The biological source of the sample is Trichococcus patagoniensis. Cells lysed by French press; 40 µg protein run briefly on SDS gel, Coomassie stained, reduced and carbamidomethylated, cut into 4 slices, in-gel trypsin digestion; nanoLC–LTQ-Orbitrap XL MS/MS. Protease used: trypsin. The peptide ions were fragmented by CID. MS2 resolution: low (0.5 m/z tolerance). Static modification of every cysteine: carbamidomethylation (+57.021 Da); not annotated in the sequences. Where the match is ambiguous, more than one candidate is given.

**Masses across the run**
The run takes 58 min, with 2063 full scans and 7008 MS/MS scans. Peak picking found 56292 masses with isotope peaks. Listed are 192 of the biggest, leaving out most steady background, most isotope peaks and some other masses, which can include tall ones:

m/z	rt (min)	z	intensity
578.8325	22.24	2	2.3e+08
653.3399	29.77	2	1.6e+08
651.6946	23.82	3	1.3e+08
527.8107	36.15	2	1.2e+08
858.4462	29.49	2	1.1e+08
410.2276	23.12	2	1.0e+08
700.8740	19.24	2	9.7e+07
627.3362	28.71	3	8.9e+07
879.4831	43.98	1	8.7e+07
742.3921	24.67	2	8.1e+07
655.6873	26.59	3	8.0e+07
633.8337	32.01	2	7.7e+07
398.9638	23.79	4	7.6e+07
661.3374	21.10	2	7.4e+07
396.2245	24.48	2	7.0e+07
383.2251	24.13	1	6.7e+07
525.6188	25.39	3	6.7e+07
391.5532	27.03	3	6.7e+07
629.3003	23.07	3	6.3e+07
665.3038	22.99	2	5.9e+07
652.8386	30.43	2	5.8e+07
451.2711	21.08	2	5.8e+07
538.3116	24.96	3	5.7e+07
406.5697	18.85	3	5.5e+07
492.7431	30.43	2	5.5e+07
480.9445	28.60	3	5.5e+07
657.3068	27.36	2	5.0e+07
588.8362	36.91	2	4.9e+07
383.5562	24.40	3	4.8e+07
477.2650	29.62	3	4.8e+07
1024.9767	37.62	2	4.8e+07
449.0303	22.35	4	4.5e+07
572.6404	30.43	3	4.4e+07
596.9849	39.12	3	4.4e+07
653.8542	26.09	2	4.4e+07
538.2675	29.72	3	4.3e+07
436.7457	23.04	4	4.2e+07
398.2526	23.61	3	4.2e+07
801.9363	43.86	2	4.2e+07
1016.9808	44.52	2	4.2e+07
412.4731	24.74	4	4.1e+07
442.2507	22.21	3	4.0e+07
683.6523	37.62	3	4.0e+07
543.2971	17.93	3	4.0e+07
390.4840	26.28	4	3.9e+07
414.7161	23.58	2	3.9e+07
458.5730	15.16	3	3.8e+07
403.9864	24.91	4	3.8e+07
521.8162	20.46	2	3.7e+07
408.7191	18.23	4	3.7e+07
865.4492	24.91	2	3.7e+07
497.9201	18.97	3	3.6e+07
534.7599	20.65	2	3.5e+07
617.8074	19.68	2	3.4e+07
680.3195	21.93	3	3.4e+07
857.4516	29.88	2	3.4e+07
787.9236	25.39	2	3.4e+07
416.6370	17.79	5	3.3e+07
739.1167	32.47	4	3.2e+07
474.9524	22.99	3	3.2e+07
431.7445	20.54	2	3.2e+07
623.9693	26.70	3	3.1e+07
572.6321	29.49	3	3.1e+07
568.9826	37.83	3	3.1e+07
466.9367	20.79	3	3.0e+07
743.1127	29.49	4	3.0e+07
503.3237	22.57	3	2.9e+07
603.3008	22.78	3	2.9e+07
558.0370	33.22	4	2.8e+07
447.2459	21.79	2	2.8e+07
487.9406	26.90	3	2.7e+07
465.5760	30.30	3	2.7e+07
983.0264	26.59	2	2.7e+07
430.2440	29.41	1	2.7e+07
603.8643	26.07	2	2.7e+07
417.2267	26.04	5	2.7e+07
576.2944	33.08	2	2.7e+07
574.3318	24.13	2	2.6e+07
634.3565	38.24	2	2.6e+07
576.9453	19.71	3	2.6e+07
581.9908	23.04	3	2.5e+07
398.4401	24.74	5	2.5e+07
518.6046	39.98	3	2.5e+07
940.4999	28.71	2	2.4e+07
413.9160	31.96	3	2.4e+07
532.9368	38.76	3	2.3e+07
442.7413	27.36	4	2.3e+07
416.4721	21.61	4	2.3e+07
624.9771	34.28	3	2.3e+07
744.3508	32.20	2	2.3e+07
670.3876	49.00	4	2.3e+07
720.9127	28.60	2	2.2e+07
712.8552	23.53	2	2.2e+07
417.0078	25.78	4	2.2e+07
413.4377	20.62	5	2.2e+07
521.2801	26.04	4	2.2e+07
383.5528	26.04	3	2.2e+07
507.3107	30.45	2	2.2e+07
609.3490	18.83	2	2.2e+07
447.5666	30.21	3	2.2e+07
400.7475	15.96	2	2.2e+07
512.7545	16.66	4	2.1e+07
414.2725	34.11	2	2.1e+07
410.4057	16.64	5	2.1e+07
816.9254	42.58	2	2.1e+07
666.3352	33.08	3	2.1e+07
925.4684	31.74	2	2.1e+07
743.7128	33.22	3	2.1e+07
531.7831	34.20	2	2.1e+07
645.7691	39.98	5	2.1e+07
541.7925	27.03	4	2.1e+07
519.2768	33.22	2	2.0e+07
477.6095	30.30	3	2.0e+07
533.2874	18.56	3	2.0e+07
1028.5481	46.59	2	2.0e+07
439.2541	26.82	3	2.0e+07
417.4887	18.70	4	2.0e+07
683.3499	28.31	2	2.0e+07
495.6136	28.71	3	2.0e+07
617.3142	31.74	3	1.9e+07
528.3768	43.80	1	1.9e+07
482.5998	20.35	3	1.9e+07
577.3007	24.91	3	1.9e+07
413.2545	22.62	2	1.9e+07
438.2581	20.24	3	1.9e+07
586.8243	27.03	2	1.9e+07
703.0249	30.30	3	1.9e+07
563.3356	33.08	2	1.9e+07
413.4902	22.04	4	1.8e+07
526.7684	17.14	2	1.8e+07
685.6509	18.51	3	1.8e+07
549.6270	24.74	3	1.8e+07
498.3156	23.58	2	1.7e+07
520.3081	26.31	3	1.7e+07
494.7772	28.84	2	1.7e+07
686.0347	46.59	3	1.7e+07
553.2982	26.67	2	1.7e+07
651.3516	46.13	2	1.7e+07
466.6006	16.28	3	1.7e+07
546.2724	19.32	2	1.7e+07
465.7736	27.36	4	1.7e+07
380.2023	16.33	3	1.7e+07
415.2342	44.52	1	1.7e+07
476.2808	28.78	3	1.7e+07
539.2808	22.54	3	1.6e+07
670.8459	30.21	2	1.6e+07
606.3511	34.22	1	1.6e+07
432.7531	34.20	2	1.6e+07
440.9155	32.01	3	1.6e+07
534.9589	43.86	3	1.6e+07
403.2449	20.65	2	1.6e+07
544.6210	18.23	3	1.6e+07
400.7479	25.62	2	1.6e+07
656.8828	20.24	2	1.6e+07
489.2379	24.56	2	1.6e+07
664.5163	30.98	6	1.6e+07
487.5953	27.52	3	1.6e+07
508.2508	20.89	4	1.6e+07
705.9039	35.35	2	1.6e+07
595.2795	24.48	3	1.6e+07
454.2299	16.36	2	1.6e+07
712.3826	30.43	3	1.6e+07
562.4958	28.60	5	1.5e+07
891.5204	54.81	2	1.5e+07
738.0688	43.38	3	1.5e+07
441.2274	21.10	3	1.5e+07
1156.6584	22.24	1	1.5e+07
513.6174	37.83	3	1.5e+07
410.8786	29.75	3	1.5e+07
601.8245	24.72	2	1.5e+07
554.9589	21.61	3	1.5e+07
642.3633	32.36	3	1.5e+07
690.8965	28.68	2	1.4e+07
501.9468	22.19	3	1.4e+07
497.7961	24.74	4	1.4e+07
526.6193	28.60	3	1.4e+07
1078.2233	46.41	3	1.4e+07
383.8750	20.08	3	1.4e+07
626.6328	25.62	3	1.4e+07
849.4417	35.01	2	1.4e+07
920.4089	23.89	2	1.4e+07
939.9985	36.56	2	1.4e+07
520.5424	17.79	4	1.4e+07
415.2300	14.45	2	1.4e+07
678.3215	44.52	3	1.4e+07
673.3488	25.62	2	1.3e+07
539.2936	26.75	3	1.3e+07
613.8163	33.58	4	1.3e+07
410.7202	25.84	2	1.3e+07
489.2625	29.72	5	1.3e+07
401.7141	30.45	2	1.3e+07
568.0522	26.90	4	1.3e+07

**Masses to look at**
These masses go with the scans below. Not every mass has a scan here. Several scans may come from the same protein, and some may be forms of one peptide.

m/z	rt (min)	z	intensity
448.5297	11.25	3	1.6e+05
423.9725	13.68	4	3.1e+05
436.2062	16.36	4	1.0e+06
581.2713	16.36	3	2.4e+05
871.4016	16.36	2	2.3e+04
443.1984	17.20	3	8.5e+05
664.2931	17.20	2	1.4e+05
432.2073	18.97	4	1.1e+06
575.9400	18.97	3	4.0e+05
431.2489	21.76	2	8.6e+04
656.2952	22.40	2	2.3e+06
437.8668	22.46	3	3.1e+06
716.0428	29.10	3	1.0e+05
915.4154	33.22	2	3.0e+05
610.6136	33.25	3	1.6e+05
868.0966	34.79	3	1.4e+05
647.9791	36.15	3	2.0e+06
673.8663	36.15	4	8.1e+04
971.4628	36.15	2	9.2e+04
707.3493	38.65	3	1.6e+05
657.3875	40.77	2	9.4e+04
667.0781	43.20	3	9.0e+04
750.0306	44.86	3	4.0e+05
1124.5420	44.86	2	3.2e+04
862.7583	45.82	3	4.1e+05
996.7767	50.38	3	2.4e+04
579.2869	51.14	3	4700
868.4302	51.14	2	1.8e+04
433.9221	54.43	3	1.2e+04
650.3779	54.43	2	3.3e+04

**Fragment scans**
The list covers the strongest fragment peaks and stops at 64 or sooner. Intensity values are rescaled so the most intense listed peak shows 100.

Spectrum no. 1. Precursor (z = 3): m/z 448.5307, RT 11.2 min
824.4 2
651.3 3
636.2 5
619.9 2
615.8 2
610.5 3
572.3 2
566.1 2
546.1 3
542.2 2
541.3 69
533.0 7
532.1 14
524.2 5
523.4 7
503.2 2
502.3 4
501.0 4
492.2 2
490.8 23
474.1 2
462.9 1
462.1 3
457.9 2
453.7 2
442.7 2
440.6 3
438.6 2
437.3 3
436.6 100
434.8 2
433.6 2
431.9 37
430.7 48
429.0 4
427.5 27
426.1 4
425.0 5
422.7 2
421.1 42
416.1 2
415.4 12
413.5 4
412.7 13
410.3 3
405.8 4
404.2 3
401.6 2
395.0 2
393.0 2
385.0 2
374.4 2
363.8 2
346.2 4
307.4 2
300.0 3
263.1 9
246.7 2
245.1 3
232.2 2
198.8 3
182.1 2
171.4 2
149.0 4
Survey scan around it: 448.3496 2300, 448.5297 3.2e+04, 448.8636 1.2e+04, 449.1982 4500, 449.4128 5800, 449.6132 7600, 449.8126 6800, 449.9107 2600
What it could be:
1) DM(ox)TGVGMM(ox)DAKR: moderate
2) DM(ox)TGVGM(ox)MDAKR: very weak
The peaks do not settle the modification site.
From: Elongation factor Ts (tsf, A0A2T5IK99)
Labelled peaks (first sequence): y5 (636.2) | y7 (824.4) | y7++ (412.7) | y9++ (490.8) | y10++ (541.3) | b2 (263.1) | b4 (421.1) | y10-H2O++ (532.1)

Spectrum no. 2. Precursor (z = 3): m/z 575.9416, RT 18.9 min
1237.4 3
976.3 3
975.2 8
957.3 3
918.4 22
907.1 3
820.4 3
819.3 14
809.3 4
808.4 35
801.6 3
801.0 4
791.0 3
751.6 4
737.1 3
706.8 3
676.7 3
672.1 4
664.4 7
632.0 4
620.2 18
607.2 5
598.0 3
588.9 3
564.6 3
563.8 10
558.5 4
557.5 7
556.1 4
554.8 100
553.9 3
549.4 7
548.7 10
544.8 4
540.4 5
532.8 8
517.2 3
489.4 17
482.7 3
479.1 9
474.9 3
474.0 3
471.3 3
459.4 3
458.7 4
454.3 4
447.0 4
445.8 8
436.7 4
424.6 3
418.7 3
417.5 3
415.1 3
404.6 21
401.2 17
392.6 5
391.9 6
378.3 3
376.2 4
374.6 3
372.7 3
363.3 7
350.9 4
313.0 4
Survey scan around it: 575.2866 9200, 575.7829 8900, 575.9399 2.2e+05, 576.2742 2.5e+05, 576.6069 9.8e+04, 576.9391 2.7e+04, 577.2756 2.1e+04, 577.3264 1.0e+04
What it could be:
1) ELRDM(ox)TGVGMMDAKR: very strong
From: Elongation factor Ts (tsf, A0A2T5IK99)
Labelled peaks: y4 (489.4) | y5 (620.2) | y7 (808.4) | y7++ (404.6) | y8++ (454.3) | y9++ (482.7) | y12++ (664.4) | b7 (819.3) | b8 (918.4) | b12++ (676.7) | y4-H2O (471.3) | b7-H2O++ (401.2) | b9-H2O++ (479.1) | y7 iso1 (809.3) | b7 iso1 (820.4)

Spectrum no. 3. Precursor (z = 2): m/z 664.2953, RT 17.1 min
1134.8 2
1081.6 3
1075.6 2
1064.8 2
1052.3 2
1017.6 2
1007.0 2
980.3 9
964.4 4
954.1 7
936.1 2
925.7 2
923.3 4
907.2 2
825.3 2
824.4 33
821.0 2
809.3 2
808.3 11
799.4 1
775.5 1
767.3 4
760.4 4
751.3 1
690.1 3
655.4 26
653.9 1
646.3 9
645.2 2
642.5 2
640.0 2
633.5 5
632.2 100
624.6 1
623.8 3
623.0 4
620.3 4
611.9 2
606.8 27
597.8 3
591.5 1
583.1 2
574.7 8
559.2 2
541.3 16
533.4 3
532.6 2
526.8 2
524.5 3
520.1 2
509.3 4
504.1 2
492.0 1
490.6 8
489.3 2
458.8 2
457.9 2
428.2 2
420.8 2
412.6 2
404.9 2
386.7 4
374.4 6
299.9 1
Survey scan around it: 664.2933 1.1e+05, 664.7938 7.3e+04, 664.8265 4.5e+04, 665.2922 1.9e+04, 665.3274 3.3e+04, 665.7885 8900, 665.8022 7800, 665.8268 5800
What it could be:
1) DMTGVGM(ox)MDAKR: strong
2) DMTGVGMM(ox)DAKR: very weak
The peaks do not settle the modification site.
From: Elongation factor Ts (tsf, A0A2T5IK99)
Labelled peaks (first sequence): y3 (374.4) | y5 (620.3) | y6 (767.3) | y7 (824.4) | y8 (923.3) | y9 (980.3) | y9++ (490.6) | y10 (1081.6) | y10++ (541.3) | y11++ (606.8) | b5 (504.1) | b9 (954.1) | b7-H2O (690.1) | precursor-H2O++ (655.4) | y7 iso1 (825.3)

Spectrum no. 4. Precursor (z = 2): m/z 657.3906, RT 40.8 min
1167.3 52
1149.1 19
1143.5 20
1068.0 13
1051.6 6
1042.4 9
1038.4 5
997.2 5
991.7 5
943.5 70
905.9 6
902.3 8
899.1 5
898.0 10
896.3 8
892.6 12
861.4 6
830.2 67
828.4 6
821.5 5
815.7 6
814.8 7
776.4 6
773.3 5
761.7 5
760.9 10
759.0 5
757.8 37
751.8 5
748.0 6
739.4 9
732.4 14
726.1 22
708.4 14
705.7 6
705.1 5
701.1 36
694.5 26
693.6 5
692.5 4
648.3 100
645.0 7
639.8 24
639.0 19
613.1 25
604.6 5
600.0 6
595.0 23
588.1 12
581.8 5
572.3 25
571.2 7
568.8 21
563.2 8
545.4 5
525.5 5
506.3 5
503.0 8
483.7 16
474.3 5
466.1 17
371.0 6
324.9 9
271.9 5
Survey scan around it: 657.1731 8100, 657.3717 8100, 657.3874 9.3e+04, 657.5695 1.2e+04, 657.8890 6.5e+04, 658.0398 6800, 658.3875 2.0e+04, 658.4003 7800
What it could be:
1) VATVLELNDLVK: very strong
From: Large ribosomal subunit protein bL12 (rplL, A0A2T5IJF2)
Labelled peaks: y5 (588.1) | y6 (701.1) | y7 (830.2) | y8 (943.5) | y9 (1042.4) | y10 (1143.5) | y10++ (572.3) | b3 (271.9) | b4 (371.0) | b6 (613.1) | b7 (726.1) | b11 (1167.3) | b5-H2O (466.1) | b6-H2O (595.0) | b7-H2O (708.4) | precursor-H2O++ (648.3)

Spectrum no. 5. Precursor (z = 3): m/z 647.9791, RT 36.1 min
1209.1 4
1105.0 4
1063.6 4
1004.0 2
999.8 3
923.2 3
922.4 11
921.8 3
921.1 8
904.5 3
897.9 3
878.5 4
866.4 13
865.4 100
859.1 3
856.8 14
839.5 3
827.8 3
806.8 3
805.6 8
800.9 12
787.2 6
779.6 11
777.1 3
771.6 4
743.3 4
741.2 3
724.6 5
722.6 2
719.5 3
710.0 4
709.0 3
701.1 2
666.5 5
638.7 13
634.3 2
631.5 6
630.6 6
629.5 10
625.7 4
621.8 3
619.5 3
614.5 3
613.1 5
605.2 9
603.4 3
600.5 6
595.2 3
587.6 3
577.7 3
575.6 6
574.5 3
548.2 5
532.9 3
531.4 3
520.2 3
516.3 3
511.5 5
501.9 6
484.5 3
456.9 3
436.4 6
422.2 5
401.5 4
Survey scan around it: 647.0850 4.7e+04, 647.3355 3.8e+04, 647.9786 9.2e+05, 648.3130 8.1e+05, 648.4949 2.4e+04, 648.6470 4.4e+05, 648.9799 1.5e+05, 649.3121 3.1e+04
What it could be:
1) VLEDNFGEDEMAVAFKK: very strong
From: Amino acid ABC transporter substrate-binding protein (PAAT family) (C8U37_101158, A0A2T5IR90)
Labelled peaks: y3 (422.2) | y14++ (800.9) | y15++ (865.4) | y16++ (922.4) | b8 (904.5) | y15-H2O++ or y15-NH3++ (856.8)

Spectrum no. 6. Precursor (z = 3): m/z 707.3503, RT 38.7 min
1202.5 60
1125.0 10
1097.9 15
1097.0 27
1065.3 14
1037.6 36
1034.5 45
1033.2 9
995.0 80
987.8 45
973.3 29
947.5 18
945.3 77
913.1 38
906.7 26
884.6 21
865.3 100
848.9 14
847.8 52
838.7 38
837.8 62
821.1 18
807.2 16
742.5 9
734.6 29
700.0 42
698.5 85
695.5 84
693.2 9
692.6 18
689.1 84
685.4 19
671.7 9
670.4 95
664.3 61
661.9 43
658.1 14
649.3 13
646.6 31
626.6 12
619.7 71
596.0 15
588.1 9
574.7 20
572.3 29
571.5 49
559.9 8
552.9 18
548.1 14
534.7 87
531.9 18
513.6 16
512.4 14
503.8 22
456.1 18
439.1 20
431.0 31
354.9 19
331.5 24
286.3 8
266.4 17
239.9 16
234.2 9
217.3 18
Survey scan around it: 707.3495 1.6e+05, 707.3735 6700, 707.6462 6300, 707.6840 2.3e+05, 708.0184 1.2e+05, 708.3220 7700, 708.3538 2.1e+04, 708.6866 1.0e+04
What it could be: not identified

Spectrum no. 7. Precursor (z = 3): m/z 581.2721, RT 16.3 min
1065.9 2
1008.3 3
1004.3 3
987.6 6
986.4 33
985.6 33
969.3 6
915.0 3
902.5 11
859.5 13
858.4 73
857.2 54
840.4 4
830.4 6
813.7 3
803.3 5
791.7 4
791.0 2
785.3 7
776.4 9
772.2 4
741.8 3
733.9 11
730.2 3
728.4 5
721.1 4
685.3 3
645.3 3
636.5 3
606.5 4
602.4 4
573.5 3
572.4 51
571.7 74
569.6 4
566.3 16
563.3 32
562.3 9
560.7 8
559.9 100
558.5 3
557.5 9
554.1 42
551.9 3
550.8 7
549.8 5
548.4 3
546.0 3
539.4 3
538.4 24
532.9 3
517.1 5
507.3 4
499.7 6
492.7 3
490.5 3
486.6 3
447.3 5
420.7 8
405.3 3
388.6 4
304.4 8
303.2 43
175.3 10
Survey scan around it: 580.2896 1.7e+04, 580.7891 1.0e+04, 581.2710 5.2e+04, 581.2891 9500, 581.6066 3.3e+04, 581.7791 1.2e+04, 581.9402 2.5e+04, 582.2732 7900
What it could be:
1) ELRDMTGVGM(ox)M(ox)DAKR: strong
From: Elongation factor Ts (tsf, A0A2T5IK99)
Labelled peaks: y1 (175.3) | y2 (303.2) | y5 (636.5) | y7 (840.4) | y7++ (420.7) | y14+++ (538.4) | b5 (645.3) | b7 (803.3) | b8 (902.5) | b10++ (554.1) | b6-H2O (728.4)

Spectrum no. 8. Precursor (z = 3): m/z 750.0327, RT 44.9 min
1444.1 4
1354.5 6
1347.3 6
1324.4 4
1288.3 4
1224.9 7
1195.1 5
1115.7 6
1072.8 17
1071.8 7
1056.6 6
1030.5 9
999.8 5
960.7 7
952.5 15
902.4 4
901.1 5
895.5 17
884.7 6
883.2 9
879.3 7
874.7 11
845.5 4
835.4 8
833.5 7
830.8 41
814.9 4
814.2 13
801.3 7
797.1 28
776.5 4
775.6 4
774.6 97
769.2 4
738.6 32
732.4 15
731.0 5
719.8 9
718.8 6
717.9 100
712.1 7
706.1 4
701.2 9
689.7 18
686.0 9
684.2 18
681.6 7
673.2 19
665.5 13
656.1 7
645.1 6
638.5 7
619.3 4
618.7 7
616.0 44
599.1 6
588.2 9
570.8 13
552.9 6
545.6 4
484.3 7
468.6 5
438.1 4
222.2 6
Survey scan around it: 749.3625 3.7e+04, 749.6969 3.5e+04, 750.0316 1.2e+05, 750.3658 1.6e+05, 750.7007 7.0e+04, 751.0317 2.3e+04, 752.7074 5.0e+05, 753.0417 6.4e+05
What it could be:
1) DDNNEIIGFDVDLAKEVGER: very strong
From: Amino acid ABC transporter substrate-binding protein (PAAT family) (C8U37_101158, A0A2T5IR90)
Labelled peaks: y10 (1115.7) | y11++ (616.0) | y12++ (689.7) | y13++ (717.9) | y14++ (774.6) | y17++ (952.5) | b5 (588.2) | b6 (701.2) | b7 (814.2) | b13++ (731.0) | b6-NH3 (684.2) | b12-H2O++ (665.5) | a6 or y18+++ (673.2) | y15++ or b15++ (830.8)

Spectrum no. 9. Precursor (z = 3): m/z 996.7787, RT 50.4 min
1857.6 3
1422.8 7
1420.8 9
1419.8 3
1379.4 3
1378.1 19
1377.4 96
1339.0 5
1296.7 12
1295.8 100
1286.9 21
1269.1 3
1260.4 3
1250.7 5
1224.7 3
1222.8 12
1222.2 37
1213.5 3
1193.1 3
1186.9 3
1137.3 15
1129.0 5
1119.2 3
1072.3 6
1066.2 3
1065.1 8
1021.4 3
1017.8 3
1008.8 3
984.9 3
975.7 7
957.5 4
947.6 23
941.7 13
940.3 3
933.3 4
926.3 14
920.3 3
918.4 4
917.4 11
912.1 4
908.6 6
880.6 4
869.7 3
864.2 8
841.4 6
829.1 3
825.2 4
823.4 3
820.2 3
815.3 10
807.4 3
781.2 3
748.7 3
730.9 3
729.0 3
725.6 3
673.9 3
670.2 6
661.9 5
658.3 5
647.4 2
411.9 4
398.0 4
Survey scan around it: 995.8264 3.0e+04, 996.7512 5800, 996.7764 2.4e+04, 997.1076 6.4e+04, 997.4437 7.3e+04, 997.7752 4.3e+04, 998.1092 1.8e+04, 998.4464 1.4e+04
What it could be:
1) VDAALAEM(ox)KEDGTFDEIYDKWFYSE: very strong
From: Amino acid ABC transporter substrate-binding protein (PAAT family) (C8U37_101158, A0A2T5IR90)
Labelled peaks: y3 (398.0) | y8 (1137.3) | y10 (1379.4) | y19++ (1224.7) | b7 (670.2) | b16++ (869.7) | b17++ (926.3) | b19++ (1065.1) | b21++ (1222.2) | b21+++ (815.3) | b22++ (1295.8) | b22+++ (864.2) | b23++ (1377.4) | b24++ (1420.8) | b24+++ (947.6) | y6-H2O (841.4) | b21-H2O++ (1213.5) | b22-H2O++ (1286.9) | b24-H2O+++ (941.7) | b17-H2O++ or a9 (917.4)

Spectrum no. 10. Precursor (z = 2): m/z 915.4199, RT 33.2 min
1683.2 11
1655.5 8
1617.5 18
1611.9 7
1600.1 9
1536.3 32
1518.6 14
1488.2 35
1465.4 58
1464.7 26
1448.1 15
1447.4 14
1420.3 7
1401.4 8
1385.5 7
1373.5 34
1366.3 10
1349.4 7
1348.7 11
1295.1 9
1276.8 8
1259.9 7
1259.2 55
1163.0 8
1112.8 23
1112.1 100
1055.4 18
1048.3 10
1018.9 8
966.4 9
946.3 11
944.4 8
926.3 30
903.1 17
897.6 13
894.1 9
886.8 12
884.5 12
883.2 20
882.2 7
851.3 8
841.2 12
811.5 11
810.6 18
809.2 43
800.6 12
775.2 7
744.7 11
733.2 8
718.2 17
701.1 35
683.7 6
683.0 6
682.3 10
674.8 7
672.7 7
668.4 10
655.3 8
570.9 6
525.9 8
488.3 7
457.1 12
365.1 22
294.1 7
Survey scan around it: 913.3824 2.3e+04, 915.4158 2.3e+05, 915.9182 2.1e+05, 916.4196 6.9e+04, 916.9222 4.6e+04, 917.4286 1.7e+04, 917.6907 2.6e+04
What it could be:
1) VLEDNFGEDEM(ox)AVAFK: very strong
From: Amino acid ABC transporter substrate-binding protein (PAAT family) (C8U37_101158, A0A2T5IR90)
Labelled peaks: y2 (294.1) | y3 (365.1) | y6 (682.3) | y8 (926.3) | y9 (1055.4) | y10 (1112.1) | y11 (1259.2) | y12 (1373.5) | y13 (1488.2) | y13++ (744.7) | y14 (1617.5) | y14++ (809.2) | b4 (457.1) | b5 (570.9) | b6 (718.2) | b7 (775.2) | b11 (1295.1) | b12 (1366.3) | b13 (1465.4) | b14 (1536.3) | b6-NH3 (701.1) | b12-NH3 (1349.4) | b13-H2O (1447.4) | b14-H2O (1518.6) | a15 (1655.5)

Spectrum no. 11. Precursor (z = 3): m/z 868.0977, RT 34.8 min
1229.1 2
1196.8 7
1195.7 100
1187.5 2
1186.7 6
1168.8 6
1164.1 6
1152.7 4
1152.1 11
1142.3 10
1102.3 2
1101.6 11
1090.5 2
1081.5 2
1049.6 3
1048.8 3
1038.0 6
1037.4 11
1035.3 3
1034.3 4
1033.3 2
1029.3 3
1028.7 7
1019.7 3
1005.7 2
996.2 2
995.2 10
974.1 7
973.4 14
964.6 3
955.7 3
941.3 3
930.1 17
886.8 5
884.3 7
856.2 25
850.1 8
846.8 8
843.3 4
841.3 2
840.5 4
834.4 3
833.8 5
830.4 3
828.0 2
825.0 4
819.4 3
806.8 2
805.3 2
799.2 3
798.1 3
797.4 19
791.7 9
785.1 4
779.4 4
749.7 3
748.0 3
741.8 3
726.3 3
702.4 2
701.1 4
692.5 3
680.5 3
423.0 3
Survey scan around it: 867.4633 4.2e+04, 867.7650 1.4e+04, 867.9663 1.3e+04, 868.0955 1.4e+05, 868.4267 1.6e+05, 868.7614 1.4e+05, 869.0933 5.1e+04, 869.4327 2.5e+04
What it could be:
1) LVSTQQSSSSVDKIM(ox)EDASGIFEK: very strong
From: Amino acid ABC transporter substrate-binding protein (PAAT family) (C8U37_101158, A0A2T5IR90)
Labelled peaks: y6 (680.5) | y9 (995.2) | y10 (1142.3) | y17++ (930.1) | y18++ (973.4) | y19++ (1037.4) | y20++ (1101.6) | y21++ (1152.1) | y22++ (1195.7) | y22+++ (797.4) | b22++ (1164.1) | y9 iso1 (996.2)

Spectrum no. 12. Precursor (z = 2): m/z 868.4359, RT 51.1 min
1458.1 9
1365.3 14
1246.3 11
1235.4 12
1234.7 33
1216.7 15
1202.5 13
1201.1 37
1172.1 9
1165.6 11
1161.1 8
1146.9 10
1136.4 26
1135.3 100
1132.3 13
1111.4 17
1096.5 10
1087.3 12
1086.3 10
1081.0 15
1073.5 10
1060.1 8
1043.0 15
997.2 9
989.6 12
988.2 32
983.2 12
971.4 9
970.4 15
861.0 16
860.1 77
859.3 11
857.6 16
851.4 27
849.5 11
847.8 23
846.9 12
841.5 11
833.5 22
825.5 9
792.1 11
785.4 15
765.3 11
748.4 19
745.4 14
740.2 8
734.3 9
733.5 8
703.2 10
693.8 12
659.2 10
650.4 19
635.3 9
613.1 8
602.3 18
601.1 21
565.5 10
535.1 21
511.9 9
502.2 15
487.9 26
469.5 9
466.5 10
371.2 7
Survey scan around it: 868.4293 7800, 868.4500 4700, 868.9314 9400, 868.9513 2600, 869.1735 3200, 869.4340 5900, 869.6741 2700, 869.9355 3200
What it could be:
1) IGAEMVFQPIDWAMK: very strong
From: Amino acid ABC transporter substrate-binding protein (PAAT family) (C8U37_101158, A0A2T5IR90)
Labelled peaks: y4 (535.1) | y8 (988.2) | y9 (1135.3) | y10 (1234.7) | b4 (371.2) | b5 (502.2) | b6 (601.1) | b10 (1086.3) | b11 (1201.1) | y8-H2O (970.4) | y8-H2O iso1 (971.4) | y9 iso1 (1136.4)

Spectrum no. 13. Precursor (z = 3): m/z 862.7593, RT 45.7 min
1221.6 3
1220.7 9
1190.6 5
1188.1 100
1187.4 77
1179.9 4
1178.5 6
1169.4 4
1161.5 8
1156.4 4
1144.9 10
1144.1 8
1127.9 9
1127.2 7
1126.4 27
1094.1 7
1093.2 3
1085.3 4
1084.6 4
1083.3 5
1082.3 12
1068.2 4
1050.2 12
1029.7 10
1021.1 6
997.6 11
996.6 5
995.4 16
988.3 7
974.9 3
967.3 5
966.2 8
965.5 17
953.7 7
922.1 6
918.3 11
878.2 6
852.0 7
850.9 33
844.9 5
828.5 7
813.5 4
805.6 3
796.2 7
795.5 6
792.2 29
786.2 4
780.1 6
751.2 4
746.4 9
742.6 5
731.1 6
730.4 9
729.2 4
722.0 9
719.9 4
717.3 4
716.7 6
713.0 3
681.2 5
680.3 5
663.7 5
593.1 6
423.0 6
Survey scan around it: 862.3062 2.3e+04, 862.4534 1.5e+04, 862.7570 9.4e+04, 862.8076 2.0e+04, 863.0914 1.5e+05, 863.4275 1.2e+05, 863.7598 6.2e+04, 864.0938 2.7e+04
Compared with scan 11, this peptide measures about 16.02 Da lighter. Recurring here: that scan's y6 and y9. Shifted by that mass, divided by the ion's charge: that scan's y10 to 1126.4, y18++ to 965.5, y19++ to 1029.7, y21++ to 1144.1, y22++ to 1187.4.
What it could be:
1) LVSTQQSSSSVDKIMEDASGIFEK: very strong
From: Amino acid ABC transporter substrate-binding protein (PAAT family) (C8U37_101158, A0A2T5IR90)
Labelled peaks: y3 (423.0) | y6 (680.3) | y7 (751.2) | y9 (995.4) | y10 (1126.4) | y18++ (965.5) | y19++ (1029.7) | y21++ (1144.1) | y22++ (1187.4) | y22+++ (792.2) | b19++ (997.6) | b21++ (1082.3) | b23++ (1220.7) | b14-H2O++ (722.0) | b9 or b17++ (918.3) | y10 iso1 (1127.2)

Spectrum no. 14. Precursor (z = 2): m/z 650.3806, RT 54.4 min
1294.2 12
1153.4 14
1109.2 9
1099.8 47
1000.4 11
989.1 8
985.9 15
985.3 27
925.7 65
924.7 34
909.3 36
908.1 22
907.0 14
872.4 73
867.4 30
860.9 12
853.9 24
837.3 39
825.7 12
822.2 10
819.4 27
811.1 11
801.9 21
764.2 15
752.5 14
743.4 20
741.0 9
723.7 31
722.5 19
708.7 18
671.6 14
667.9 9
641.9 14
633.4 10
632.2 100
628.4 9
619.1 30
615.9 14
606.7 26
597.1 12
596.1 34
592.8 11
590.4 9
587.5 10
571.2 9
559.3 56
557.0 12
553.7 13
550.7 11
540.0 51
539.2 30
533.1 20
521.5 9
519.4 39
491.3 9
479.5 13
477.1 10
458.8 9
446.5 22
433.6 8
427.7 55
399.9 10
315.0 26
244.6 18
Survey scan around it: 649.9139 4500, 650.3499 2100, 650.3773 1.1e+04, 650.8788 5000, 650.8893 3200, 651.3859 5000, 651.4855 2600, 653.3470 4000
What it could be:
1) SLNIEAIIADIK: very strong
From: Large ribosomal subunit protein bL12 (rplL, A0A2T5IJF2)
Labelled peaks: y4 (446.5) | y5 (559.3) | y7 (743.4) | y8 (872.4) | y10 (1099.8) | y11++ (606.7) | b3 (315.0) | b6 (628.4) | b9 (925.7) | b11 (1153.4) | b5-H2O (539.2)

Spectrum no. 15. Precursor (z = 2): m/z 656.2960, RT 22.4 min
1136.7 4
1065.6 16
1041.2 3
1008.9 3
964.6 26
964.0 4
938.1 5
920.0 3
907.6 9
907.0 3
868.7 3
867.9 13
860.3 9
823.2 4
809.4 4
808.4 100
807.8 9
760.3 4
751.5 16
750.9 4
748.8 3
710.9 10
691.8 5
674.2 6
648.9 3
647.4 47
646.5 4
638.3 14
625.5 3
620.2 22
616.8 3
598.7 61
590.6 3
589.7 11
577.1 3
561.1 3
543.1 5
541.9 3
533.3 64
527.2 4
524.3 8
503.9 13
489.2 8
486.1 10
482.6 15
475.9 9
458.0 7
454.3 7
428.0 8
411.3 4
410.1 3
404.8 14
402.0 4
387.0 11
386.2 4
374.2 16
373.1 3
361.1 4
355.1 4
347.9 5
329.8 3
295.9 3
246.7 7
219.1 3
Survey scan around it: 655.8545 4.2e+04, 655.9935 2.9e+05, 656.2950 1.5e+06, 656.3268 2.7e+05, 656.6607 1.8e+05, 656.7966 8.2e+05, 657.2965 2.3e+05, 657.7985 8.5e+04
Relative to scan 3, this peptide measures about 16.00 Da lighter. Shared peaks include that scan's y3 and y5. Shifted by that mass, divided by the ion's charge: that scan's y6 to 751.5, y7 to 808.4, y8 to 907.6, y9 to 964.6, y9++ to 482.6.
What it could be:
1) DMTGVGMMDAKR: very strong
From: Elongation factor Ts (tsf, A0A2T5IK99)
Labelled peaks: y3 (374.2) | y4 (489.2) | y5 (620.2) | y6 (751.5) | y7 (808.4) | y8 (907.6) | y8++ (454.3) | y9 (964.6) | y9++ (482.6) | y10 (1065.6) | y10++ (533.3) | y11++ (598.7) | b6 (561.1) | b8 (823.2) | b4-H2O (387.0) | b5-H2O (486.1) | b6-H2O (543.1) | b7-H2O (674.2) | a2 (219.1) | y7++ or b4 (404.8) | precursor-H2O++ (647.4) | y7 iso1 (809.4)

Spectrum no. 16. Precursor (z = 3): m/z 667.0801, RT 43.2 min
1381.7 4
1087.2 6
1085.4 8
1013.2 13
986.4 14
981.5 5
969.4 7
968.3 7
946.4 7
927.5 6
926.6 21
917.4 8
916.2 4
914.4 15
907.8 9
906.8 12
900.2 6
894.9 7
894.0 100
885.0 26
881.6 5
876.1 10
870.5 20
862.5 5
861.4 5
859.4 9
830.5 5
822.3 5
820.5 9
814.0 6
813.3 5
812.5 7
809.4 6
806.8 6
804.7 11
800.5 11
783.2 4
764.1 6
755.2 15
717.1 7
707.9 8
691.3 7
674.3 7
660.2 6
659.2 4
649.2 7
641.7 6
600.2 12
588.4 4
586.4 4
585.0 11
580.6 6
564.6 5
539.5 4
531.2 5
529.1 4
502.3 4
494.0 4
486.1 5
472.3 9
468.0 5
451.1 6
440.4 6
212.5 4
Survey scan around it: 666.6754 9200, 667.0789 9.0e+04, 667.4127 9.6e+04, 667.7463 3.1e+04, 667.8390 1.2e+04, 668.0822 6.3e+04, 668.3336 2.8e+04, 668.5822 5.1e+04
What it could be:
1) VLLSKPYIVDAQSIIVLK: very strong
From: Amino acid ABC transporter substrate-binding protein (PAAT family) (C8U37_101158, A0A2T5IR90)
Labelled peaks: y4 (472.3) | y5 (585.0) | y7 (800.5) | y9 (986.4) | y10 (1085.4) | y16++ (894.0) | b8 (914.4) | b10++ (564.6) | b13++ (707.9) | b16++ (870.5) | b17++ (926.6) | y16-H2O++ (885.0) | b14-H2O++ (755.2) | b11++ or y11++ (600.2)

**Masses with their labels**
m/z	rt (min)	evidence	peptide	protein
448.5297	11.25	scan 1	DM(ox)TGVGMM(ox)DAKR (site uncertain)	tsf
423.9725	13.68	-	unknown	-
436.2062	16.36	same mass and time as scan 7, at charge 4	ELRDMTGVGM(ox)M(ox)DAKR	tsf
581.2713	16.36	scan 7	ELRDMTGVGM(ox)M(ox)DAKR	tsf
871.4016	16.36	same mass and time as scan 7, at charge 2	ELRDMTGVGM(ox)M(ox)DAKR	tsf
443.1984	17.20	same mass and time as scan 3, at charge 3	DMTGVGM(ox)MDAKR (site uncertain)	tsf
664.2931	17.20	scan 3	DMTGVGM(ox)MDAKR (site uncertain)	tsf
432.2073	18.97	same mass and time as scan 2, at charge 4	ELRDM(ox)TGVGMMDAKR	tsf
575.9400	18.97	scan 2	ELRDM(ox)TGVGMMDAKR	tsf
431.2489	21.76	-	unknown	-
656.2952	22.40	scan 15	DMTGVGMMDAKR	tsf
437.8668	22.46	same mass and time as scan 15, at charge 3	DMTGVGMMDAKR	tsf
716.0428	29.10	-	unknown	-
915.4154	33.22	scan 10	VLEDNFGEDEM(ox)AVAFK	Amino acid ABC transporter substrate-binding protein (PAAT family) (A0A2T5IR90)
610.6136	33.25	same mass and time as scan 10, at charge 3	VLEDNFGEDEM(ox)AVAFK	Amino acid ABC transporter substrate-binding protein (PAAT family) (A0A2T5IR90)
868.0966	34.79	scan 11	LVSTQQSSSSVDKIM(ox)EDASGIFEK	Amino acid ABC transporter substrate-binding protein (PAAT family) (A0A2T5IR90)
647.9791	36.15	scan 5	VLEDNFGEDEMAVAFKK	Amino acid ABC transporter substrate-binding protein (PAAT family) (A0A2T5IR90)
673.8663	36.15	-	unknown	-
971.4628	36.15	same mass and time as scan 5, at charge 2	VLEDNFGEDEMAVAFKK	Amino acid ABC transporter substrate-binding protein (PAAT family) (A0A2T5IR90)
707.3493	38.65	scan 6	unknown	-
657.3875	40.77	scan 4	VATVLELNDLVK	rplL
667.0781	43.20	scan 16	VLLSKPYIVDAQSIIVLK	Amino acid ABC transporter substrate-binding protein (PAAT family) (A0A2T5IR90)
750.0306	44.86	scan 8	DDNNEIIGFDVDLAKEVGER	Amino acid ABC transporter substrate-binding protein (PAAT family) (A0A2T5IR90)
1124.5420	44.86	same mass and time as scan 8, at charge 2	DDNNEIIGFDVDLAKEVGER	Amino acid ABC transporter substrate-binding protein (PAAT family) (A0A2T5IR90)
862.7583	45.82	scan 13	LVSTQQSSSSVDKIMEDASGIFEK	Amino acid ABC transporter substrate-binding protein (PAAT family) (A0A2T5IR90)
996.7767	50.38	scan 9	VDAALAEM(ox)KEDGTFDEIYDKWFYSE	Amino acid ABC transporter substrate-binding protein (PAAT family) (A0A2T5IR90)
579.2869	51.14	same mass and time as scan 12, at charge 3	IGAEMVFQPIDWAMK	Amino acid ABC transporter substrate-binding protein (PAAT family) (A0A2T5IR90)
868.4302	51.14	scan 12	IGAEMVFQPIDWAMK	Amino acid ABC transporter substrate-binding protein (PAAT family) (A0A2T5IR90)
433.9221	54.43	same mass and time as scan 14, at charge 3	SLNIEAIIADIK	rplL
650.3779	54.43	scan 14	SLNIEAIIADIK	rplL

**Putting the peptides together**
- Scans 1, 2, 3, 7 and 15: 2 peptides of Elongation factor Ts (tsf, A0A2T5IK99). These scans cover residues 11-25 of its 293 residues.
- Scans 4 and 14: 2 peptides of Large ribosomal subunit protein bL12 (rplL, A0A2T5IJF2). These scans cover residues 2-25 of its 121 residues.
- Scans 5, 8, 9, 10, 11, 12, 13 and 16: 7 peptides of Amino acid ABC transporter substrate-binding protein (PAAT family) (C8U37_101158, A0A2T5IR90). These scans cover residues 55-89, 115-132, 146-169, 216-232 and 241-265 of its 265 residues.